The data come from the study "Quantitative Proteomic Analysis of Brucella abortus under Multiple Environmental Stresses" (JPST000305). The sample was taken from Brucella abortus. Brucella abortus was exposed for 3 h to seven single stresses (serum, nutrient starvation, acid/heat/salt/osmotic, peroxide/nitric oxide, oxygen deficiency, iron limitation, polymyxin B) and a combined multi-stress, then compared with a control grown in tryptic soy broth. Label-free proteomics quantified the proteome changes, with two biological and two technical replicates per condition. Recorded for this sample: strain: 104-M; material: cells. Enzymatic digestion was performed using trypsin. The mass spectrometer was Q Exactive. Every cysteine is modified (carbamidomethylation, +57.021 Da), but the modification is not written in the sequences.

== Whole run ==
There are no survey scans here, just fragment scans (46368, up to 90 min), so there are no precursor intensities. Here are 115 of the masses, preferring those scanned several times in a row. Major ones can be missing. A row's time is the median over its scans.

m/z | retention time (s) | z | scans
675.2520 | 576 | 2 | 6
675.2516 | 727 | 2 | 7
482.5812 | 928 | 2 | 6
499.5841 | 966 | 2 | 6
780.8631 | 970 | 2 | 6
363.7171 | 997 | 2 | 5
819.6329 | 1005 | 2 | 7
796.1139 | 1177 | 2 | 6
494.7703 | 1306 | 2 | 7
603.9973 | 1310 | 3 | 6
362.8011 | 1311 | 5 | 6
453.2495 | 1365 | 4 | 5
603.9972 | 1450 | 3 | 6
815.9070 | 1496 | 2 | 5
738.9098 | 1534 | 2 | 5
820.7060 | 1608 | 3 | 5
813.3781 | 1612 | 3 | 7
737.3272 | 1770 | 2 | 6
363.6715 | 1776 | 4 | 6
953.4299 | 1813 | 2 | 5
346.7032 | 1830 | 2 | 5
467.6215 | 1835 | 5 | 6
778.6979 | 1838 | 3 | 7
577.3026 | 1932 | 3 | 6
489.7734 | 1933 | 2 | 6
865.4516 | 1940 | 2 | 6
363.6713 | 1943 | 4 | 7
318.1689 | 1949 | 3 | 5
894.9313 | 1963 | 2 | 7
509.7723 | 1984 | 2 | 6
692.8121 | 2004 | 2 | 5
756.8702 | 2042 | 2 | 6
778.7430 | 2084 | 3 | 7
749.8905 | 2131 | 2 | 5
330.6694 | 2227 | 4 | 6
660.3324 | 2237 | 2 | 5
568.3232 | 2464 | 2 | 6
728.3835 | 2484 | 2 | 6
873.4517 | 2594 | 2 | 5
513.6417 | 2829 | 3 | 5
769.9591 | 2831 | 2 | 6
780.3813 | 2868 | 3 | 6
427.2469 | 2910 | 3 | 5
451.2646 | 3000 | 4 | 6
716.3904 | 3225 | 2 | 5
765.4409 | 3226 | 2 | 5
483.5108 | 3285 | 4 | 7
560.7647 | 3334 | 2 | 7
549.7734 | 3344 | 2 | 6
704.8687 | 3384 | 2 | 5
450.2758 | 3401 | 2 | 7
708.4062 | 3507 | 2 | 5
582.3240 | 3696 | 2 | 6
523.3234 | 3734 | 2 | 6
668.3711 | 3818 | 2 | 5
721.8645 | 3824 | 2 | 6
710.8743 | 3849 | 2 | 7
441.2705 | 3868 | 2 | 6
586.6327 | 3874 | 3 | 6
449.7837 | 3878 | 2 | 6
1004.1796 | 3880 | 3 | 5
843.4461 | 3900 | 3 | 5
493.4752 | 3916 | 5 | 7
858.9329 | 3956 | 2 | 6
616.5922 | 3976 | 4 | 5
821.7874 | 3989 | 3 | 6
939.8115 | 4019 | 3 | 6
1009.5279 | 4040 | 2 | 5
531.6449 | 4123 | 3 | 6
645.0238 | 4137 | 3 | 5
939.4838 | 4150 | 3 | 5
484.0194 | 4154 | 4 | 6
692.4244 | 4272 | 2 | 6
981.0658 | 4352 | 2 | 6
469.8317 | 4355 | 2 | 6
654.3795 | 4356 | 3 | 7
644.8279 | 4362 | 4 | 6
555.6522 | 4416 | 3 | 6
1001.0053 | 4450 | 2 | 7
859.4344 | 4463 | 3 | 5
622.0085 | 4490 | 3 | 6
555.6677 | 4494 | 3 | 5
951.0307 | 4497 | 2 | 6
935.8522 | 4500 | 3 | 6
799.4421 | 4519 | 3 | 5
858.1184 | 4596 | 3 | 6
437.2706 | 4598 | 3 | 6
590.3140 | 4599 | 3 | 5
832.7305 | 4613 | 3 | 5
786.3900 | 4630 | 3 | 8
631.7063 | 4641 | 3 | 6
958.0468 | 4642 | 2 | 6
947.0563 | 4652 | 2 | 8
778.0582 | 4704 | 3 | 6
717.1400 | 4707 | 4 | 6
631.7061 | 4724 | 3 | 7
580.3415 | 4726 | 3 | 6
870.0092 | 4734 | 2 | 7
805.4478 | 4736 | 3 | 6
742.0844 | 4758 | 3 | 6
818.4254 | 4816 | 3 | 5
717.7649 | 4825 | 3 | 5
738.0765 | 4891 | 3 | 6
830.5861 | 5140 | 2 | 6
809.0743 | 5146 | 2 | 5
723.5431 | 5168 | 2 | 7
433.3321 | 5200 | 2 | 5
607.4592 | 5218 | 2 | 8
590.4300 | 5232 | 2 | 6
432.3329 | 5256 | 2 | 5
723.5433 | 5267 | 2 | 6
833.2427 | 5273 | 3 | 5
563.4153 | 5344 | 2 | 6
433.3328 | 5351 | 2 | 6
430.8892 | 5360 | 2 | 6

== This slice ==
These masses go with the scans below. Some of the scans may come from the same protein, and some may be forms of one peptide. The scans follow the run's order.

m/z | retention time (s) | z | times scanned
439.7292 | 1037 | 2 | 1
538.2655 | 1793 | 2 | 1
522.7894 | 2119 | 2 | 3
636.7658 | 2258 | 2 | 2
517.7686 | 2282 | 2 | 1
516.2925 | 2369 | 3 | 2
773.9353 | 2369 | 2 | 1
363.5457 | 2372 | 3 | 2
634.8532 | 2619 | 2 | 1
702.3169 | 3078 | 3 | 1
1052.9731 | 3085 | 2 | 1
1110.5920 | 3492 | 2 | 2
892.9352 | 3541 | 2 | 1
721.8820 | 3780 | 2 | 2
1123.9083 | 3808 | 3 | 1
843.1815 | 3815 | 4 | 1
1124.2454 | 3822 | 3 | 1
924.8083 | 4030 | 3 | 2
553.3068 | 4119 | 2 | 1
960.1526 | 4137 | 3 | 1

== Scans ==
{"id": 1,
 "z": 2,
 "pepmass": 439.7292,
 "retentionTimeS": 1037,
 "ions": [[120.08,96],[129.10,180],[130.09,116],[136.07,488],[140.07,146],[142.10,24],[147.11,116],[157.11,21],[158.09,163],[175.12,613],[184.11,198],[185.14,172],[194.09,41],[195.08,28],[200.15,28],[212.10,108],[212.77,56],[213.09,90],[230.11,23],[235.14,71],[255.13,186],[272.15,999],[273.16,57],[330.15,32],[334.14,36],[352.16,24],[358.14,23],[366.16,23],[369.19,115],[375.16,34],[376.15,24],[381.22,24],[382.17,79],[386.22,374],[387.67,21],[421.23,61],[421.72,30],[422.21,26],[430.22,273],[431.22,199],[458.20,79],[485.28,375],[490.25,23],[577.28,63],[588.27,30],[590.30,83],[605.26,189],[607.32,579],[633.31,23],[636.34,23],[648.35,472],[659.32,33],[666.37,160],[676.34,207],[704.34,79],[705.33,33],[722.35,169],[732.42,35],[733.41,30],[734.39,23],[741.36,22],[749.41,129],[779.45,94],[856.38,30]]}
Top candidate: RN(deam)GEFVR (0.99)
From: Phosphoribosylformylglycinamidine synthase subunit PurL (purL, Q57DR8)
Matched peaks: imm(F) (120.08) | y1-H2O (157.11) | y1-NH3 (158.09) | y1 (175.12) | GEF internal (334.14) | prec-NH3²⁺ (431.22) | b4 (458.20) | a5 (577.28) | b5 (605.26) | y5 (607.32) | a6 (676.34) | b6 (704.34) | y6 (722.35)

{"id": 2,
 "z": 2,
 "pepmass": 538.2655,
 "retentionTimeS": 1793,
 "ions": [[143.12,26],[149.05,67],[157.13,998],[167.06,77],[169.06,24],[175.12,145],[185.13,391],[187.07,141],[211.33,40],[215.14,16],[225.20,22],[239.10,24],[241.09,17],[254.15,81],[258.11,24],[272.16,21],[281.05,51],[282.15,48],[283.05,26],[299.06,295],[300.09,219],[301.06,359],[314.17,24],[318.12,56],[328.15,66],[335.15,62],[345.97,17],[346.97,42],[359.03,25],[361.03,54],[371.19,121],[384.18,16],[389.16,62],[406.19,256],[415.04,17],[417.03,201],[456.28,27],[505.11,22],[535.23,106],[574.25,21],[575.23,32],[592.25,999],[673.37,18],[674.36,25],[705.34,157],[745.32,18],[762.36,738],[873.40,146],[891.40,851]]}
Top candidate: AIEGIGEACR (0.99)
From: Phosphoribosylformylglycinamidine synthase subunit PurL (purL, Q57DR8)
Matched peaks: a2 (157.13) | EG-H2O internal (169.06) | y1 (175.12) | b2 (185.13) | EG internal (187.07) | GEA internal (258.11) | b3 (314.17) | y2-NH3 (318.12) | y2 (335.15) | b4 (371.19) | y3-NH3 (389.16) | y3 (406.19) | y4 (535.23) | y5-H2O (574.25) | y5-NH3 (575.23) | y5 (592.25) | y6 (705.34) | y7 (762.36) | y8-H2O (873.40) | y8 (891.40)

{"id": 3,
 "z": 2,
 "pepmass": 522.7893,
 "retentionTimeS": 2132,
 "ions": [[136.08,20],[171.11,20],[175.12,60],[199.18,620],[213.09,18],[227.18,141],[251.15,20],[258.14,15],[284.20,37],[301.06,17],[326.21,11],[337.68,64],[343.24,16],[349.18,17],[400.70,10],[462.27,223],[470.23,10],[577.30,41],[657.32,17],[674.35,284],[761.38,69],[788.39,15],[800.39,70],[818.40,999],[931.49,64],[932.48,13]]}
Top candidate: LIGSPDLSSR (0.99)
From: Phosphoribosylformylglycinamidine synthase subunit PurL (purL, Q57DR8)
Matched peaks: IG internal (171.11) | y1 (175.12) | a2 (199.18) | PD internal (213.09) | b2 (227.18) | IGS internal (258.14) | b3 (284.20) | y6²⁺ (337.68) | y3 (349.18) | y8-H2O²⁺ (400.70) | y4 (462.27) | y5 (577.30) | y6-NH3 (657.32) | y6 (674.35) | y7 (761.38) | y8-H2O (800.39) | y8 (818.40) | y9 (931.49)

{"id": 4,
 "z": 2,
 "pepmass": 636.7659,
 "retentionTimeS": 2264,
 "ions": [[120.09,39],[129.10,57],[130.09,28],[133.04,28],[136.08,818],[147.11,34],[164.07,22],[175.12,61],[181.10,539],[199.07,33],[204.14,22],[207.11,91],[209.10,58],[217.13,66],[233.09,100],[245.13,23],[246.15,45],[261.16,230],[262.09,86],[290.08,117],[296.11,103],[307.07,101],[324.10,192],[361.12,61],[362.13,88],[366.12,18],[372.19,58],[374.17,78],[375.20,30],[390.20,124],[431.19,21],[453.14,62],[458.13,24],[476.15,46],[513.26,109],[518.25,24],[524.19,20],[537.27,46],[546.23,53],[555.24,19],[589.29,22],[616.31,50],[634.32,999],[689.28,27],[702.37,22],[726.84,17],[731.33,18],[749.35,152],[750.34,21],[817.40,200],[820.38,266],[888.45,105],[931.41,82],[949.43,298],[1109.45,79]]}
Top candidate: YCEADPFEGGK (0.99)
From: Phosphoribosylformylglycinamidine synthase subunit PurL (purL, Q57DR8)
Matched peaks: y1-H2O (129.10) | y1-NH3 (130.09) | imm(C(cam)) (133.04) | imm(Y) (136.08) | y1 (147.11) | y2 (204.14) | PF-CO internal (217.13) | PF internal (245.13) | y3 (261.16) | CE-CO internal (262.09) | CE internal (290.08) | a2 (296.11) | b2 (324.10) | CEA internal (361.12) | y4-H2O (372.19) | PFE internal (374.17) | y4 (390.20) | ADPF internal (431.19) | b3 (453.14) | b4 (524.19) | y5 (537.27) | y10-H2O²⁺ (546.23) | y10²⁺ (555.24) | y6-H2O (616.31) | y6 (634.32) | y7-H2O (731.33) | y7 (749.35) | y8 (820.38) | y9-H2O (931.41) | y9 (949.43) | y10 (1109.45)

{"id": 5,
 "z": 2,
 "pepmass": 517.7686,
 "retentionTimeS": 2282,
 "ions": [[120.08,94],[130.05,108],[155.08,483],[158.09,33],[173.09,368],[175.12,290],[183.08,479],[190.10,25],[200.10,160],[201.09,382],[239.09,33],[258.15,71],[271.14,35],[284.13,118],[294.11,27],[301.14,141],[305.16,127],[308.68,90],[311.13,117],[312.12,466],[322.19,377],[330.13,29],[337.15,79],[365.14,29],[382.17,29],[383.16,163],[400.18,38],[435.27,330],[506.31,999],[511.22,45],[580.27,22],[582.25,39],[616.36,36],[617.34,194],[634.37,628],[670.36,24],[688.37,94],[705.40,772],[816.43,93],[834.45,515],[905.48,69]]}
Top candidate: EAEAQAIFR (0.99)
From: Phosphoribosylformylglycinamidine synthase subunit PurL (purL, Q57DR8)
Matched peaks: imm(F) (120.08) | y1-NH3 (158.09) | a2 (173.09) | y1 (175.12) | b2-H2O (183.08) | AQ internal (200.10) | b2 (201.09) | AQA internal (271.14) | y2-NH3 (305.16) | b3-H2O (312.12) | y2 (322.19) | b3 (330.13) | b4-H2O (383.16) | AEAQ internal (400.18) | y3 (435.27) | y4 (506.31) | b5-H2O (511.22) | b6-H2O (582.25) | y5-NH3 (617.34) | y5 (634.37) | y6-NH3 (688.37) | y6 (705.40) | y7-H2O (816.43) | y7 (834.45) | y8 (905.48)

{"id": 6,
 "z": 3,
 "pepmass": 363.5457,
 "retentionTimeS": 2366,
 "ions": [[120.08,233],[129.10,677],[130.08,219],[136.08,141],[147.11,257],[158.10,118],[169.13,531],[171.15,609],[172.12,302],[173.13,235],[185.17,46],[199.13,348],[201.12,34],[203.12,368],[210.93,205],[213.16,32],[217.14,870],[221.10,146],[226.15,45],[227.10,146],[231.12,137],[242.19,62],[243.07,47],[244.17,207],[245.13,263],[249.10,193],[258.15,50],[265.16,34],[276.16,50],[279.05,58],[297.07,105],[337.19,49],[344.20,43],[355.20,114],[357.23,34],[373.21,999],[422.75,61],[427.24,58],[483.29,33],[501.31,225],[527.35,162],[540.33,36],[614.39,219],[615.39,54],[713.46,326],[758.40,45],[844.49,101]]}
Top candidate: MLMVLKPEK (0.99)
From: Phosphoribosylformylglycinamidine synthase subunit PurL (purL, Q57DR8)
Matched peaks: y1-H2O (129.10) | y1 (147.11) | a2 (217.14) | b2 (245.13) | y2-H2O (258.15) | y2 (276.16) | LMV internal (344.20) | y3-H2O (355.20) | y6²⁺ (357.23) | y3 (373.21) | y7²⁺ (422.75) | y4-H2O (483.29) | y4 (501.31) | y5 (614.39) | y6 (713.46) | y7 (844.49)

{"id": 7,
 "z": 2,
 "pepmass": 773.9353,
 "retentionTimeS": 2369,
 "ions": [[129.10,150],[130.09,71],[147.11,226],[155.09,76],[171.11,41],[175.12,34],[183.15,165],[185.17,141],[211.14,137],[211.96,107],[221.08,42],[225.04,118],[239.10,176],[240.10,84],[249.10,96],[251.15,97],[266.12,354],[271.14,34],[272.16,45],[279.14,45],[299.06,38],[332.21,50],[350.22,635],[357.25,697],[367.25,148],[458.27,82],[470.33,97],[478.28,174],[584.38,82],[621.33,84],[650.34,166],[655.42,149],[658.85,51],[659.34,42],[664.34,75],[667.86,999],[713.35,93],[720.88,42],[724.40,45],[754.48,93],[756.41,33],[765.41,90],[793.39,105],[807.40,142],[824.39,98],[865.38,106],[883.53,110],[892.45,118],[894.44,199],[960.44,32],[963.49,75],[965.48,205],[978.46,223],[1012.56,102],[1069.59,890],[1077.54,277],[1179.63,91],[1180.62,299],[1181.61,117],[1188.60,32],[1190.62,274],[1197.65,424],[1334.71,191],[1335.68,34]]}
Top candidate: VIHQGEEVANLPIK (0.99)
From: Phosphoribosylformylglycinamidine synthase subunit PurL (purL, Q57DR8)
Matched peaks: y1-H2O (129.10) | y1-NH3 (130.09) | y1 (147.11) | VA internal (171.11) | LP-CO internal (183.15) | a2 (185.17) | LP internal (211.14) | IH internal (251.15) | HQ internal (266.12) | b3-H2O (332.21) | b3 (350.22) | y3 (357.25) | y4 (470.33) | b4 (478.28) | y5 (584.38) | y12-H2O²⁺ (658.85) | y12-NH3²⁺ (659.34) | b6 (664.34) | y12²⁺ (667.86) | y13²⁺ (724.40) | y7 (754.48) | prec-NH3²⁺ (765.41) | b7 (793.39) | y8 (883.53) | b8 (892.45) | b9 (963.49) | y9 (1012.56) | y10 (1069.59) | b10 (1077.54) | y11-H2O (1179.63) | y11-NH3 (1180.62) | b11 (1190.62) | y11 (1197.65) | y12 (1334.71)

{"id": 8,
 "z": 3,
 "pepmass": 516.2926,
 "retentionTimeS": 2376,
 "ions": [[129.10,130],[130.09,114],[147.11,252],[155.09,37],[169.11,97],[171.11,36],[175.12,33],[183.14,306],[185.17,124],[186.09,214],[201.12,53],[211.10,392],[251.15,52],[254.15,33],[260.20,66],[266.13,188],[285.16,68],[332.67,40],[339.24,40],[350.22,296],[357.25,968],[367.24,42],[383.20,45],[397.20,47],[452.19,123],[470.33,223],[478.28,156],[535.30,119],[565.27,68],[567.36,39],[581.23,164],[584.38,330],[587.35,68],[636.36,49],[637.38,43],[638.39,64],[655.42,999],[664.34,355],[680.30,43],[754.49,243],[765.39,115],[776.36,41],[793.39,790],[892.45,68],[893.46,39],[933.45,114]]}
The same neutral mass as scan 7, in a different charge state and at about the same time. Recurring here: scan 7's b6, b7, b8, y1, y3, y4, y5 and y7.
Top candidate: VIHQGEEVANLPIK (0.99)
From: Phosphoribosylformylglycinamidine synthase subunit PurL (purL, Q57DR8)
Matched peaks: y1-H2O (129.10) | y1-NH3 (130.09) | y1 (147.11) | VA internal (171.11) | a2 (185.17) | QG internal (186.09) | IH internal (251.15) | y2 (260.20) | HQ internal (266.13) | VAN internal (285.16) | b6²⁺ (332.67) | y3-H2O (339.24) | b3 (350.22) | y3 (357.25) | b7²⁺ (397.20) | HQGE internal (452.19) | y4 (470.33) | b4 (478.28) | b5 (535.30) | y5-NH3 (567.36) | y5 (584.38) | y6-NH3 (638.39) | y6 (655.42) | b6 (664.34) | y7 (754.49) | a7 (765.39) | b7-NH3 (776.36) | b7 (793.39) | b8 (892.45)

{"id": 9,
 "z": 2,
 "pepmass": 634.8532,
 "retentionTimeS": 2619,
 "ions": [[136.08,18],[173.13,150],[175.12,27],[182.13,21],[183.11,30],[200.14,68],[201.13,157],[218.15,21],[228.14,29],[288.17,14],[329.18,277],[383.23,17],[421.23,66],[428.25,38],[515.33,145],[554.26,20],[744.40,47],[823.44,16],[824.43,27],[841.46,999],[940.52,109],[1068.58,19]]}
Top candidate: SLQVPGGDAGVIR (0.99)
From: Phosphoribosylformylglycinamidine synthase subunit PurL (purL, Q57DR8)
Matched peaks: a2 (173.13) | y1 (175.12) | b2-H2O (183.11) | QV-CO internal (200.14) | b2 (201.13) | QV internal (228.14) | b3 (329.18) | y9²⁺ (421.23) | b4 (428.25) | y5 (515.33) | y8 (744.40) | y9-H2O (823.44) | y9-NH3 (824.43) | y9 (841.46) | y10 (940.52) | y11 (1068.58)

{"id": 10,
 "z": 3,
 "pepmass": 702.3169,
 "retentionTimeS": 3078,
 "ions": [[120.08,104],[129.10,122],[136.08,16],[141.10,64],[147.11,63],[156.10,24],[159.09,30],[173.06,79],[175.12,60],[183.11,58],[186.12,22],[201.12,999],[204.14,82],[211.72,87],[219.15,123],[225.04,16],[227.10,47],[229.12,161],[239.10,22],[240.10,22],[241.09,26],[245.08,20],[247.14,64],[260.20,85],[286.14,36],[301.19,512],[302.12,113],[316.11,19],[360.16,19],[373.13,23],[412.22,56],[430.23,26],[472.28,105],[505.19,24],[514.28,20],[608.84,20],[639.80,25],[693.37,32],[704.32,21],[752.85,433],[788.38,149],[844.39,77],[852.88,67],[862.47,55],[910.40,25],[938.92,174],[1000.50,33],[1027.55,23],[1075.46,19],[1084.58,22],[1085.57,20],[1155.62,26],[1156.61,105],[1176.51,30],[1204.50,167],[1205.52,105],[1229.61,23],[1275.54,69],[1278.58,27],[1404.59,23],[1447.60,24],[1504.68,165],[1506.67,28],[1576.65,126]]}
Top candidate: DLGDEAPEYDRPWMEPGK (0.99)
From: Phosphoribosylformylglycinamidine synthase subunit PurL (purL, Q57DR8)
Matched peaks: y1-H2O (129.10) | imm(Y) (136.08) | y1 (147.11) | imm(W) (159.09) | GD internal (173.06) | y2-H2O (186.12) | a2 (201.12) | y2 (204.14) | PE internal (227.10) | b2 (229.12) | DE internal (245.08) | b3 (286.14) | y3 (301.19) | DEA internal (316.11) | GDEA internal (373.13) | y4-H2O (412.22) | y4 (430.23) | PEYD internal (505.19) | y10²⁺ (639.80) | y11²⁺ (704.32) | y12²⁺ (752.85) | y13²⁺ (788.38) | y7 (844.39) | y14²⁺ (852.88) | y15²⁺ (910.40) | y16²⁺ (938.92) | y8 (1000.50) | y10 (1278.58) | y12 (1504.68)

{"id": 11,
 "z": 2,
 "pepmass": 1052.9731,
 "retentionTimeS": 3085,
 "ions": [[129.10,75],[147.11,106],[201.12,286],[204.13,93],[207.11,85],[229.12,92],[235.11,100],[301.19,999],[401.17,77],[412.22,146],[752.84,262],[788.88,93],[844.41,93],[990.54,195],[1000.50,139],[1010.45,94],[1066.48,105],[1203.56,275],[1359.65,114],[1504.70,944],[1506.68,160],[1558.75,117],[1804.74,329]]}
Same neutral mass as scan 10, at another charge and at about the same time. Recurring here: that scan's b2, y1, y2, y3, y7, y8, y12 and y12²⁺.
Top candidate: DLGDEAPEYDRPWMEPGK (0.90)
From: Phosphoribosylformylglycinamidine synthase subunit PurL (purL, Q57DR8)
Matched peaks: y1-H2O (129.10) | y1 (147.11) | a2 (201.12) | y2 (204.13) | b2 (229.12) | y3 (301.19) | b4 (401.17) | y4-H2O (412.22) | y12²⁺ (752.84) | y7 (844.41) | y8 (1000.50) | y12 (1504.70) | b15 (1804.74)

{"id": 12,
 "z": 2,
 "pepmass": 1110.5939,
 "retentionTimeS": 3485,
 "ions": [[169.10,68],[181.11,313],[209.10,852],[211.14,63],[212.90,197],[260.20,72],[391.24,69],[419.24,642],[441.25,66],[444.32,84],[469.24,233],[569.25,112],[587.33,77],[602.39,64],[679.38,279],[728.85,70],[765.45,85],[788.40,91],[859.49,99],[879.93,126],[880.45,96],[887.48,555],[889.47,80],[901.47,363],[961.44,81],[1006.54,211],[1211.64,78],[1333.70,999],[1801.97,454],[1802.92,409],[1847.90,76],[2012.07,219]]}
Top candidate: HAPLPASNVPQVEDYSAALLK (0.99)
From: Phosphoribosylformylglycinamidine synthase subunit PurL (purL, Q57DR8)
Matched peaks: AP internal (169.10) | a2 (181.11) | b2 (209.10) | PL internal (211.14) | y2 (260.20) | a4 (391.24) | b4 (419.24) | y4 (444.32) | PASNV internal (469.24) | PQVED internal (569.25) | b6 (587.33) | y6 (602.39) | y7 (765.45) | b8 (788.40) | b17-H2O²⁺ (879.93) | b9 (887.48) | y17²⁺ (901.47) | y19²⁺ (1006.54) | b12 (1211.64) | y12 (1333.70) | b18 (1847.90) | y19 (2012.07)

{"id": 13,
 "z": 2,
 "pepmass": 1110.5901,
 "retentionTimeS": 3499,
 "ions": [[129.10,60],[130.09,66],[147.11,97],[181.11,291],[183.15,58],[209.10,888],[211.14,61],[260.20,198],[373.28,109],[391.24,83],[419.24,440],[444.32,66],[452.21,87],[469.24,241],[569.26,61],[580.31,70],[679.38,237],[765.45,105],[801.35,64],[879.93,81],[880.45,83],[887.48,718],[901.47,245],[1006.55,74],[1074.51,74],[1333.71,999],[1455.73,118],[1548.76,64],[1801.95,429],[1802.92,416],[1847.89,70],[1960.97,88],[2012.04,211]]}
Same precursor as scan 12 and at about the same time. Shared peaks include scan 12's b18, y2, y4, y7, y12, y17²⁺, y19 and y19²⁺.
Top candidate: HAPLPASNVPQVEDYSAALLK (0.90)
From: Phosphoribosylformylglycinamidine synthase subunit PurL (purL, Q57DR8)
Matched peaks: y1-H2O (129.10) | y1-NH3 (130.09) | y1 (147.11) | a2 (181.11) | PL-CO internal (183.15) | b2 (209.10) | PL internal (211.14) | y2 (260.20) | y3 (373.28) | a4 (391.24) | b4 (419.24) | y4 (444.32) | PASNV internal (469.24) | PQVED internal (569.26) | PLPASN internal (580.31) | y7 (765.45) | b17-H2O²⁺ (879.93) | b9 (887.48) | y17²⁺ (901.47) | y19²⁺ (1006.55) | y12 (1333.71) | b14 (1455.73) | y17 (1801.95) | b18 (1847.89) | b19 (1960.97) | y19 (2012.04)

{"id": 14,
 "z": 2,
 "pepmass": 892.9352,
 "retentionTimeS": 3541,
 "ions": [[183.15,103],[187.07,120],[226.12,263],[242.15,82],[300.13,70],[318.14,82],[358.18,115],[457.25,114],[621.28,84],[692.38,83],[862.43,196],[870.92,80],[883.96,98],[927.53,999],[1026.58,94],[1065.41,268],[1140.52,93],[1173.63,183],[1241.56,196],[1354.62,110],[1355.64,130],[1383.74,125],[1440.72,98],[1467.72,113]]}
Top candidate: RWVYEQYDTLIQGN (0.90)
From: Phosphoribosylformylglycinamidine synthase subunit PurL (purL, Q57DR8)
Matched peaks: y3-H2O (300.13) | y3 (318.14) | b9²⁺ (621.28) | b6 (862.43) | b8 (1140.52) | b9 (1241.56) | b10 (1354.62) | b11 (1467.72)

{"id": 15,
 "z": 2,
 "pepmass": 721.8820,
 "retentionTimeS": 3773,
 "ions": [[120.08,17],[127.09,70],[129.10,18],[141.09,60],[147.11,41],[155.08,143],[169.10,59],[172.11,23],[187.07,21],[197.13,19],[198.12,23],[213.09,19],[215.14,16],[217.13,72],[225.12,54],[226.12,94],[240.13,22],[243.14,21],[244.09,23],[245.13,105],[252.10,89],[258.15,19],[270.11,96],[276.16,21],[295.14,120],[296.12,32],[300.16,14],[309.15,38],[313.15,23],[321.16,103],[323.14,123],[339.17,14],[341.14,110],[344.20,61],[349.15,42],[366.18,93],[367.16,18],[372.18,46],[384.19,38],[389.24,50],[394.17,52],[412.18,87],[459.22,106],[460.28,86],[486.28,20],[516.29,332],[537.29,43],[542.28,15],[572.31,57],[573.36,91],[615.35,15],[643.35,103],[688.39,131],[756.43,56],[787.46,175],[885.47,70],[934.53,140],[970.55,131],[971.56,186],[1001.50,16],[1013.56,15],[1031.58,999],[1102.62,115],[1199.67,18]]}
Top candidate: ADGPAPFVDLALEK (0.99)
From: Phosphoribosylformylglycinamidine synthase subunit PurL (purL, Q57DR8)
Matched peaks: imm(F) (120.08) | GP-CO internal (127.09) | y1-H2O (129.10) | y1 (147.11) | GP internal (155.08) | PA internal (169.10) | b2 (187.07) | LE-CO internal (215.14) | PF-CO internal (217.13) | LE-H2O internal (225.12) | GPA internal (226.12) | LE internal (243.14) | b3 (244.09) | PF internal (245.13) | y2-H2O (258.15) | DGP internal (270.11) | y2 (276.16) | DLA internal (300.16) | a4 (313.15) | b4-H2O (323.14) | b4 (341.14) | PFV internal (344.20) | a5 (384.19) | y3 (389.24) | b5-H2O (394.17) | b5 (412.18) | PFVD internal (459.22) | y4 (460.28) | y9²⁺ (516.29) | PFVDL internal (572.31) | y5 (573.36) | PFVDLA internal (643.35) | y6 (688.39) | y7 (787.46) | y8 (934.53) | y9-H2O (1013.56) | y9 (1031.58) | y10 (1102.62) | y11 (1199.67)

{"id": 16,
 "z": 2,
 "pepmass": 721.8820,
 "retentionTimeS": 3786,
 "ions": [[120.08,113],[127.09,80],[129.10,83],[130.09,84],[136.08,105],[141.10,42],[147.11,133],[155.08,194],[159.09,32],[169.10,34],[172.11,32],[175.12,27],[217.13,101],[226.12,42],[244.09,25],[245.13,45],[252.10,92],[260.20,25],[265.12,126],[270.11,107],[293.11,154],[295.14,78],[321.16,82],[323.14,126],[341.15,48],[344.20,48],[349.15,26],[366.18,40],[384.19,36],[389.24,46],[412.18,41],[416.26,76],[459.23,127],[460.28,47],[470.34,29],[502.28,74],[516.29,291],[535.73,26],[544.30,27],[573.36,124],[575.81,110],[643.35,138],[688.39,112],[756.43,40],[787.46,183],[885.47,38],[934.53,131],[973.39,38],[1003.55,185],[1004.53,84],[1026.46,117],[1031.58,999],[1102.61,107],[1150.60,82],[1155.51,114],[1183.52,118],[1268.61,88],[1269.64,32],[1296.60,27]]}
The same precursor as scan 15 and at about the same time. Recurring here: scan 15's y4, y5, y6, y7, y8, y9, y9²⁺ and y10.
Top candidate: ADGPAPFVDLALEK (0.99)
From: Phosphoribosylformylglycinamidine synthase subunit PurL (purL, Q57DR8)
Matched peaks: imm(F) (120.08) | GP-CO internal (127.09) | y1-H2O (129.10) | y1-NH3 (130.09) | PA-CO internal (141.10) | y1 (147.11) | GP internal (155.08) | PA internal (169.10) | PF-CO internal (217.13) | GPA internal (226.12) | b3 (244.09) | PF internal (245.13) | DGP internal (270.11) | b4-H2O (323.14) | b4 (341.15) | PFV internal (344.20) | a5 (384.19) | y3 (389.24) | b5 (412.18) | PFVD internal (459.23) | y4 (460.28) | y9²⁺ (516.29) | y5 (573.36) | PFVDLA internal (643.35) | y6 (688.39) | y7 (787.46) | y8 (934.53) | y9 (1031.58) | y10 (1102.61)

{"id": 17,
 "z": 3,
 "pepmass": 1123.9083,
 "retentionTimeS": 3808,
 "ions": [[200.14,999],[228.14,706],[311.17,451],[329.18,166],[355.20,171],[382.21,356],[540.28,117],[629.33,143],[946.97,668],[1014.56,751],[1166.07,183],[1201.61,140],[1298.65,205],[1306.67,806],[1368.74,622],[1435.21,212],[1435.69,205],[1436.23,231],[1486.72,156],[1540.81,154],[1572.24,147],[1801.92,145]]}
Top candidate: NITATGAEPLASTDNLNFGNPEKPEIMGQLVK (0.90)
From: Phosphoribosylformylglycinamidine synthase subunit PurL (purL, Q57DR8)
Matched peaks: a2 (200.14) | b2 (228.14) | b3-H2O (311.17) | b3 (329.18) | PEK internal (355.20) | b4-H2O (382.21) | b6-H2O (540.28) | b7 (629.33) | y9 (1014.56) | y21²⁺ (1166.07) | y22²⁺ (1201.61) | y24²⁺ (1306.67) | y12 (1368.74) | y27²⁺ (1435.21)

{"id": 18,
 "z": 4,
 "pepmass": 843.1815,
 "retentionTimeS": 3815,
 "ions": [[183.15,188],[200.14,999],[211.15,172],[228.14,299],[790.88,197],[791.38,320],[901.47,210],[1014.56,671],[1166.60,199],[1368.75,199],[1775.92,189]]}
The same neutral mass as scan 17, at another charge and at about the same time. The peaks in common include scan 17's b2, y9 and y12.
Top candidate: NITATGAEPLASTDNLNFGNPEKPEIMGQLVK (0.60)
From: Phosphoribosylformylglycinamidine synthase subunit PurL (purL, Q57DR8), if the peptide is right
Matched peaks: PL-CO internal (183.15) | a2 (200.14) | PL internal (211.15) | b2 (228.14) | y9 (1014.56) | y12 (1368.75)

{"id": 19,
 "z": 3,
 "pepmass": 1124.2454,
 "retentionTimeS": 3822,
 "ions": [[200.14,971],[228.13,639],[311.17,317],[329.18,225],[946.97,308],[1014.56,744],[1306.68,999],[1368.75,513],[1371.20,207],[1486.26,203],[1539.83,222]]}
Top candidate: NITATGAEPLASTDNLNFGNPEKPEIMGQLVK isolated at M+1 (0.60)
From: Phosphoribosylformylglycinamidine synthase subunit PurL (purL, Q57DR8), if the peptide is right
Matched peaks: a2 (200.14) | b2 (228.13) | b3-H2O (311.17) | b3 (329.18) | y9 (1014.56) | y24²⁺ (1306.68) | y12 (1368.75) | y25²⁺ (1371.20) | y14 (1539.83)

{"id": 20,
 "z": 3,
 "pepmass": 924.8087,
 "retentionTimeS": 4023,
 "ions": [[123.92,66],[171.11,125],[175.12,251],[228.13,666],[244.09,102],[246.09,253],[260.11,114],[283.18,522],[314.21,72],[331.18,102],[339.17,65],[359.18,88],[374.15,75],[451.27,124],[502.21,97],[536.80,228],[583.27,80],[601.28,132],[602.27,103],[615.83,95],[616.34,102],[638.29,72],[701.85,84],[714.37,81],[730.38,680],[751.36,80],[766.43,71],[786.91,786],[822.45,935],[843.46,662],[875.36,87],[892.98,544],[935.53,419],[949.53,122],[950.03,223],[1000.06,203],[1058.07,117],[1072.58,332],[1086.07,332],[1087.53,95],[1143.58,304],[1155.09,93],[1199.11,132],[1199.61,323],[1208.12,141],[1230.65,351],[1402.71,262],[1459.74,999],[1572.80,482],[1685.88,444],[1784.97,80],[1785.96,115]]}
Top candidate: IGGMQDGDTLVLLGGDGTHLGQSVYLR (0.99)
From: Phosphoribosylformylglycinamidine synthase subunit PurL (purL, Q57DR8)
Matched peaks: b2 (171.11) | y1 (175.12) | b3 (228.13) | QD internal (244.09) | GGM internal (246.09) | MQ internal (260.11) | TLV internal (314.21) | a4 (331.18) | b4 (359.18) | GGMQ internal (374.15) | y3 (451.27) | y9²⁺ (536.80) | b6 (602.27) | y11²⁺ (615.83) | y11²⁺ M+1 (616.34) | y13²⁺ (701.85) | y14²⁺ (730.38) | y15²⁺ (786.91) | y7 (822.45) | y16²⁺ (843.46) | b9 (875.36) | y17²⁺ (892.98) | y8 (935.53) | y18²⁺ (949.53) | y18²⁺ M+1 (950.03) | y19²⁺ (1000.06) | y9 (1072.58) | y21²⁺ (1086.07) | b11 (1087.53) | y22²⁺ (1143.58) | y23-NH3²⁺ (1199.11) | y23-NH3²⁺ M+1 (1199.61) | y11 (1230.65) | y13 (1402.71) | y14 (1459.74) | y15 (1572.80) | y16 (1685.88) | y17 (1784.97)

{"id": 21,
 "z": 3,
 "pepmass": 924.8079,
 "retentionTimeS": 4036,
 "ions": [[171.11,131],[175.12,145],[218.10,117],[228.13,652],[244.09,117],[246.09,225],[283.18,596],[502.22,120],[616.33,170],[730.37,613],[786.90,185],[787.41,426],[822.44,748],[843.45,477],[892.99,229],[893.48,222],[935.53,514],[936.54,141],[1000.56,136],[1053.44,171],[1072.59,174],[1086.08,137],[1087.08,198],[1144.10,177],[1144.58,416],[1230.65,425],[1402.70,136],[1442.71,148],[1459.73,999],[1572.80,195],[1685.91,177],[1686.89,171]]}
Same precursor as scan 20 and at about the same time. Recurring here: scan 20's y14, y14²⁺, y15, y15²⁺, y16, y16²⁺, y17²⁺ and y21²⁺.
Top candidate: IGGMQDGDTLVLLGGDGTHLGQSVYLR (0.99)
From: Phosphoribosylformylglycinamidine synthase subunit PurL (purL, Q57DR8)
Matched peaks: b2 (171.11) | y1 (175.12) | b3 (228.13) | GGM internal (246.09) | y14²⁺ (730.37) | y15²⁺ (786.90) | y7 (822.44) | y16²⁺ (843.45) | y17²⁺ (892.99) | y8 (935.53) | y9 (1072.59) | y21²⁺ (1086.08) | y11 (1230.65) | y13 (1402.70) | y14-NH3 (1442.71) | y14 (1459.73) | y15 (1572.80) | y16 (1685.91)

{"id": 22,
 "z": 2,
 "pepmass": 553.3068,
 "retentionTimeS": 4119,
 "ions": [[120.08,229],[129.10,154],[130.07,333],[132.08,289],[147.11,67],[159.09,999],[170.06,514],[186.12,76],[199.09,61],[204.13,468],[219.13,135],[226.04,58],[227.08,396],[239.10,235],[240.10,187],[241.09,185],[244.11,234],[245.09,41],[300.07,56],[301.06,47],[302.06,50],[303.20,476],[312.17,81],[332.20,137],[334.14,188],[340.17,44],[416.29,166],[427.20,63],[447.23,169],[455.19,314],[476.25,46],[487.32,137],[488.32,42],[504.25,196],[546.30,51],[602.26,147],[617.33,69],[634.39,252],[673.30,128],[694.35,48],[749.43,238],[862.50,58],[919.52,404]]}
Top candidate: WGLDFAIVGK (0.99)
From: Phosphoribosylformylglycinamidine synthase subunit PurL (purL, Q57DR8)
Matched peaks: imm(F) (120.08) | y1-H2O (129.10) | y1 (147.11) | imm(W) (159.09) | y2-H2O (186.12) | y2 (204.13) | b2 (244.11) | y3 (303.20) | FAI internal (332.20) | DFA internal (334.14) | y4 (416.29) | LDFA internal (447.23) | y5 (487.32) | y6 (634.39) | y8 (862.50) | y9 (919.52)

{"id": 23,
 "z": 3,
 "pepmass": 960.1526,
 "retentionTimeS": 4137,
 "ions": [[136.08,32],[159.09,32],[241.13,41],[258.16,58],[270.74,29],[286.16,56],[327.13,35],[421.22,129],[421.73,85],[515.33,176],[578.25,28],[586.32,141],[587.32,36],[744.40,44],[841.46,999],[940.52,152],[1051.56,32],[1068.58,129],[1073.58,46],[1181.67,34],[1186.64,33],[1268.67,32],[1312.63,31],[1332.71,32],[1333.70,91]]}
Relative to scan 9, this peptide measures about 1609.74 Da heavier. Recurring here: scan 9's y5, y8, y9, y10 and y11.
Top candidate: WVYEQYDTLIQGNSLQVPGGDAGVIR (0.90)
From: Phosphoribosylformylglycinamidine synthase subunit PurL (purL, Q57DR8)
Matched peaks: imm(Y) (136.08) | imm(W) (159.09) | a2 (258.16) | b2 (286.16) | PGGD internal (327.13) | a3 (421.22) | y5 (515.33) | y8 (744.40) | y9 (841.46) | y10 (940.52) | y11-NH3 (1051.56) | y11 (1068.58) | y12 (1181.67)

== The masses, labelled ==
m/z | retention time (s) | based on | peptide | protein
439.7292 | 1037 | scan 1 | RN(deam)GEFVR | purL
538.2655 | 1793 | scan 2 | AIEGIGEACR | purL
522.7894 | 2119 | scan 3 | LIGSPDLSSR | purL
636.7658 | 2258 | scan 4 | YCEADPFEGGK | purL
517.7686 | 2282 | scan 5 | EAEAQAIFR | purL
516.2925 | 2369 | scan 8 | VIHQGEEVANLPIK | purL
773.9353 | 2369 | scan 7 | VIHQGEEVANLPIK | purL
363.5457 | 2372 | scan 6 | MLMVLKPEK | purL
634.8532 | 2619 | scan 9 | SLQVPGGDAGVIR | purL
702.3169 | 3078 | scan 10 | DLGDEAPEYDRPWMEPGK | purL
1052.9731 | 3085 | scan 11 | DLGDEAPEYDRPWMEPGK | purL
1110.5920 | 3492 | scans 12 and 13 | HAPLPASNVPQVEDYSAALLK | purL
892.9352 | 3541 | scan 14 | RWVYEQYDTLIQGN | purL
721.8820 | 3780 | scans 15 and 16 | ADGPAPFVDLALEK | purL
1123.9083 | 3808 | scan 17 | NITATGAEPLASTDNLNFGNPEKPEIMGQLVK | purL
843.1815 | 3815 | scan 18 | NITATGAEPLASTDNLNFGNPEKPEIMGQLVK (uncertain) | purL, if the peptide is right
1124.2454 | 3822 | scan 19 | NITATGAEPLASTDNLNFGNPEKPEIMGQLVK isolated at M+1 (uncertain) | purL, if the peptide is right
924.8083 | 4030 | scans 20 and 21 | IGGMQDGDTLVLLGGDGTHLGQSVYLR | purL
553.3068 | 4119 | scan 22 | WGLDFAIVGK | purL
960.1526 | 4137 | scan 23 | WVYEQYDTLIQGNSLQVPGGDAGVIR | purL

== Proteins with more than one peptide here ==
- Scans 1, 2, 3, 4, 5, 6, 7, 8, 9, 10, 11, 12, 13, 14, 15, 16, 17, 20, 21, 22 and 23: 16 peptides of Phosphoribosylformylglycinamidine synthase subunit PurL (purL, Q57DR8). These scans cover residues 318-335, 337-346, 355-444, 463-473, 482-523, 566-592 and 598-618 of its 740 residues. Scans 18 and 19 may belong here too.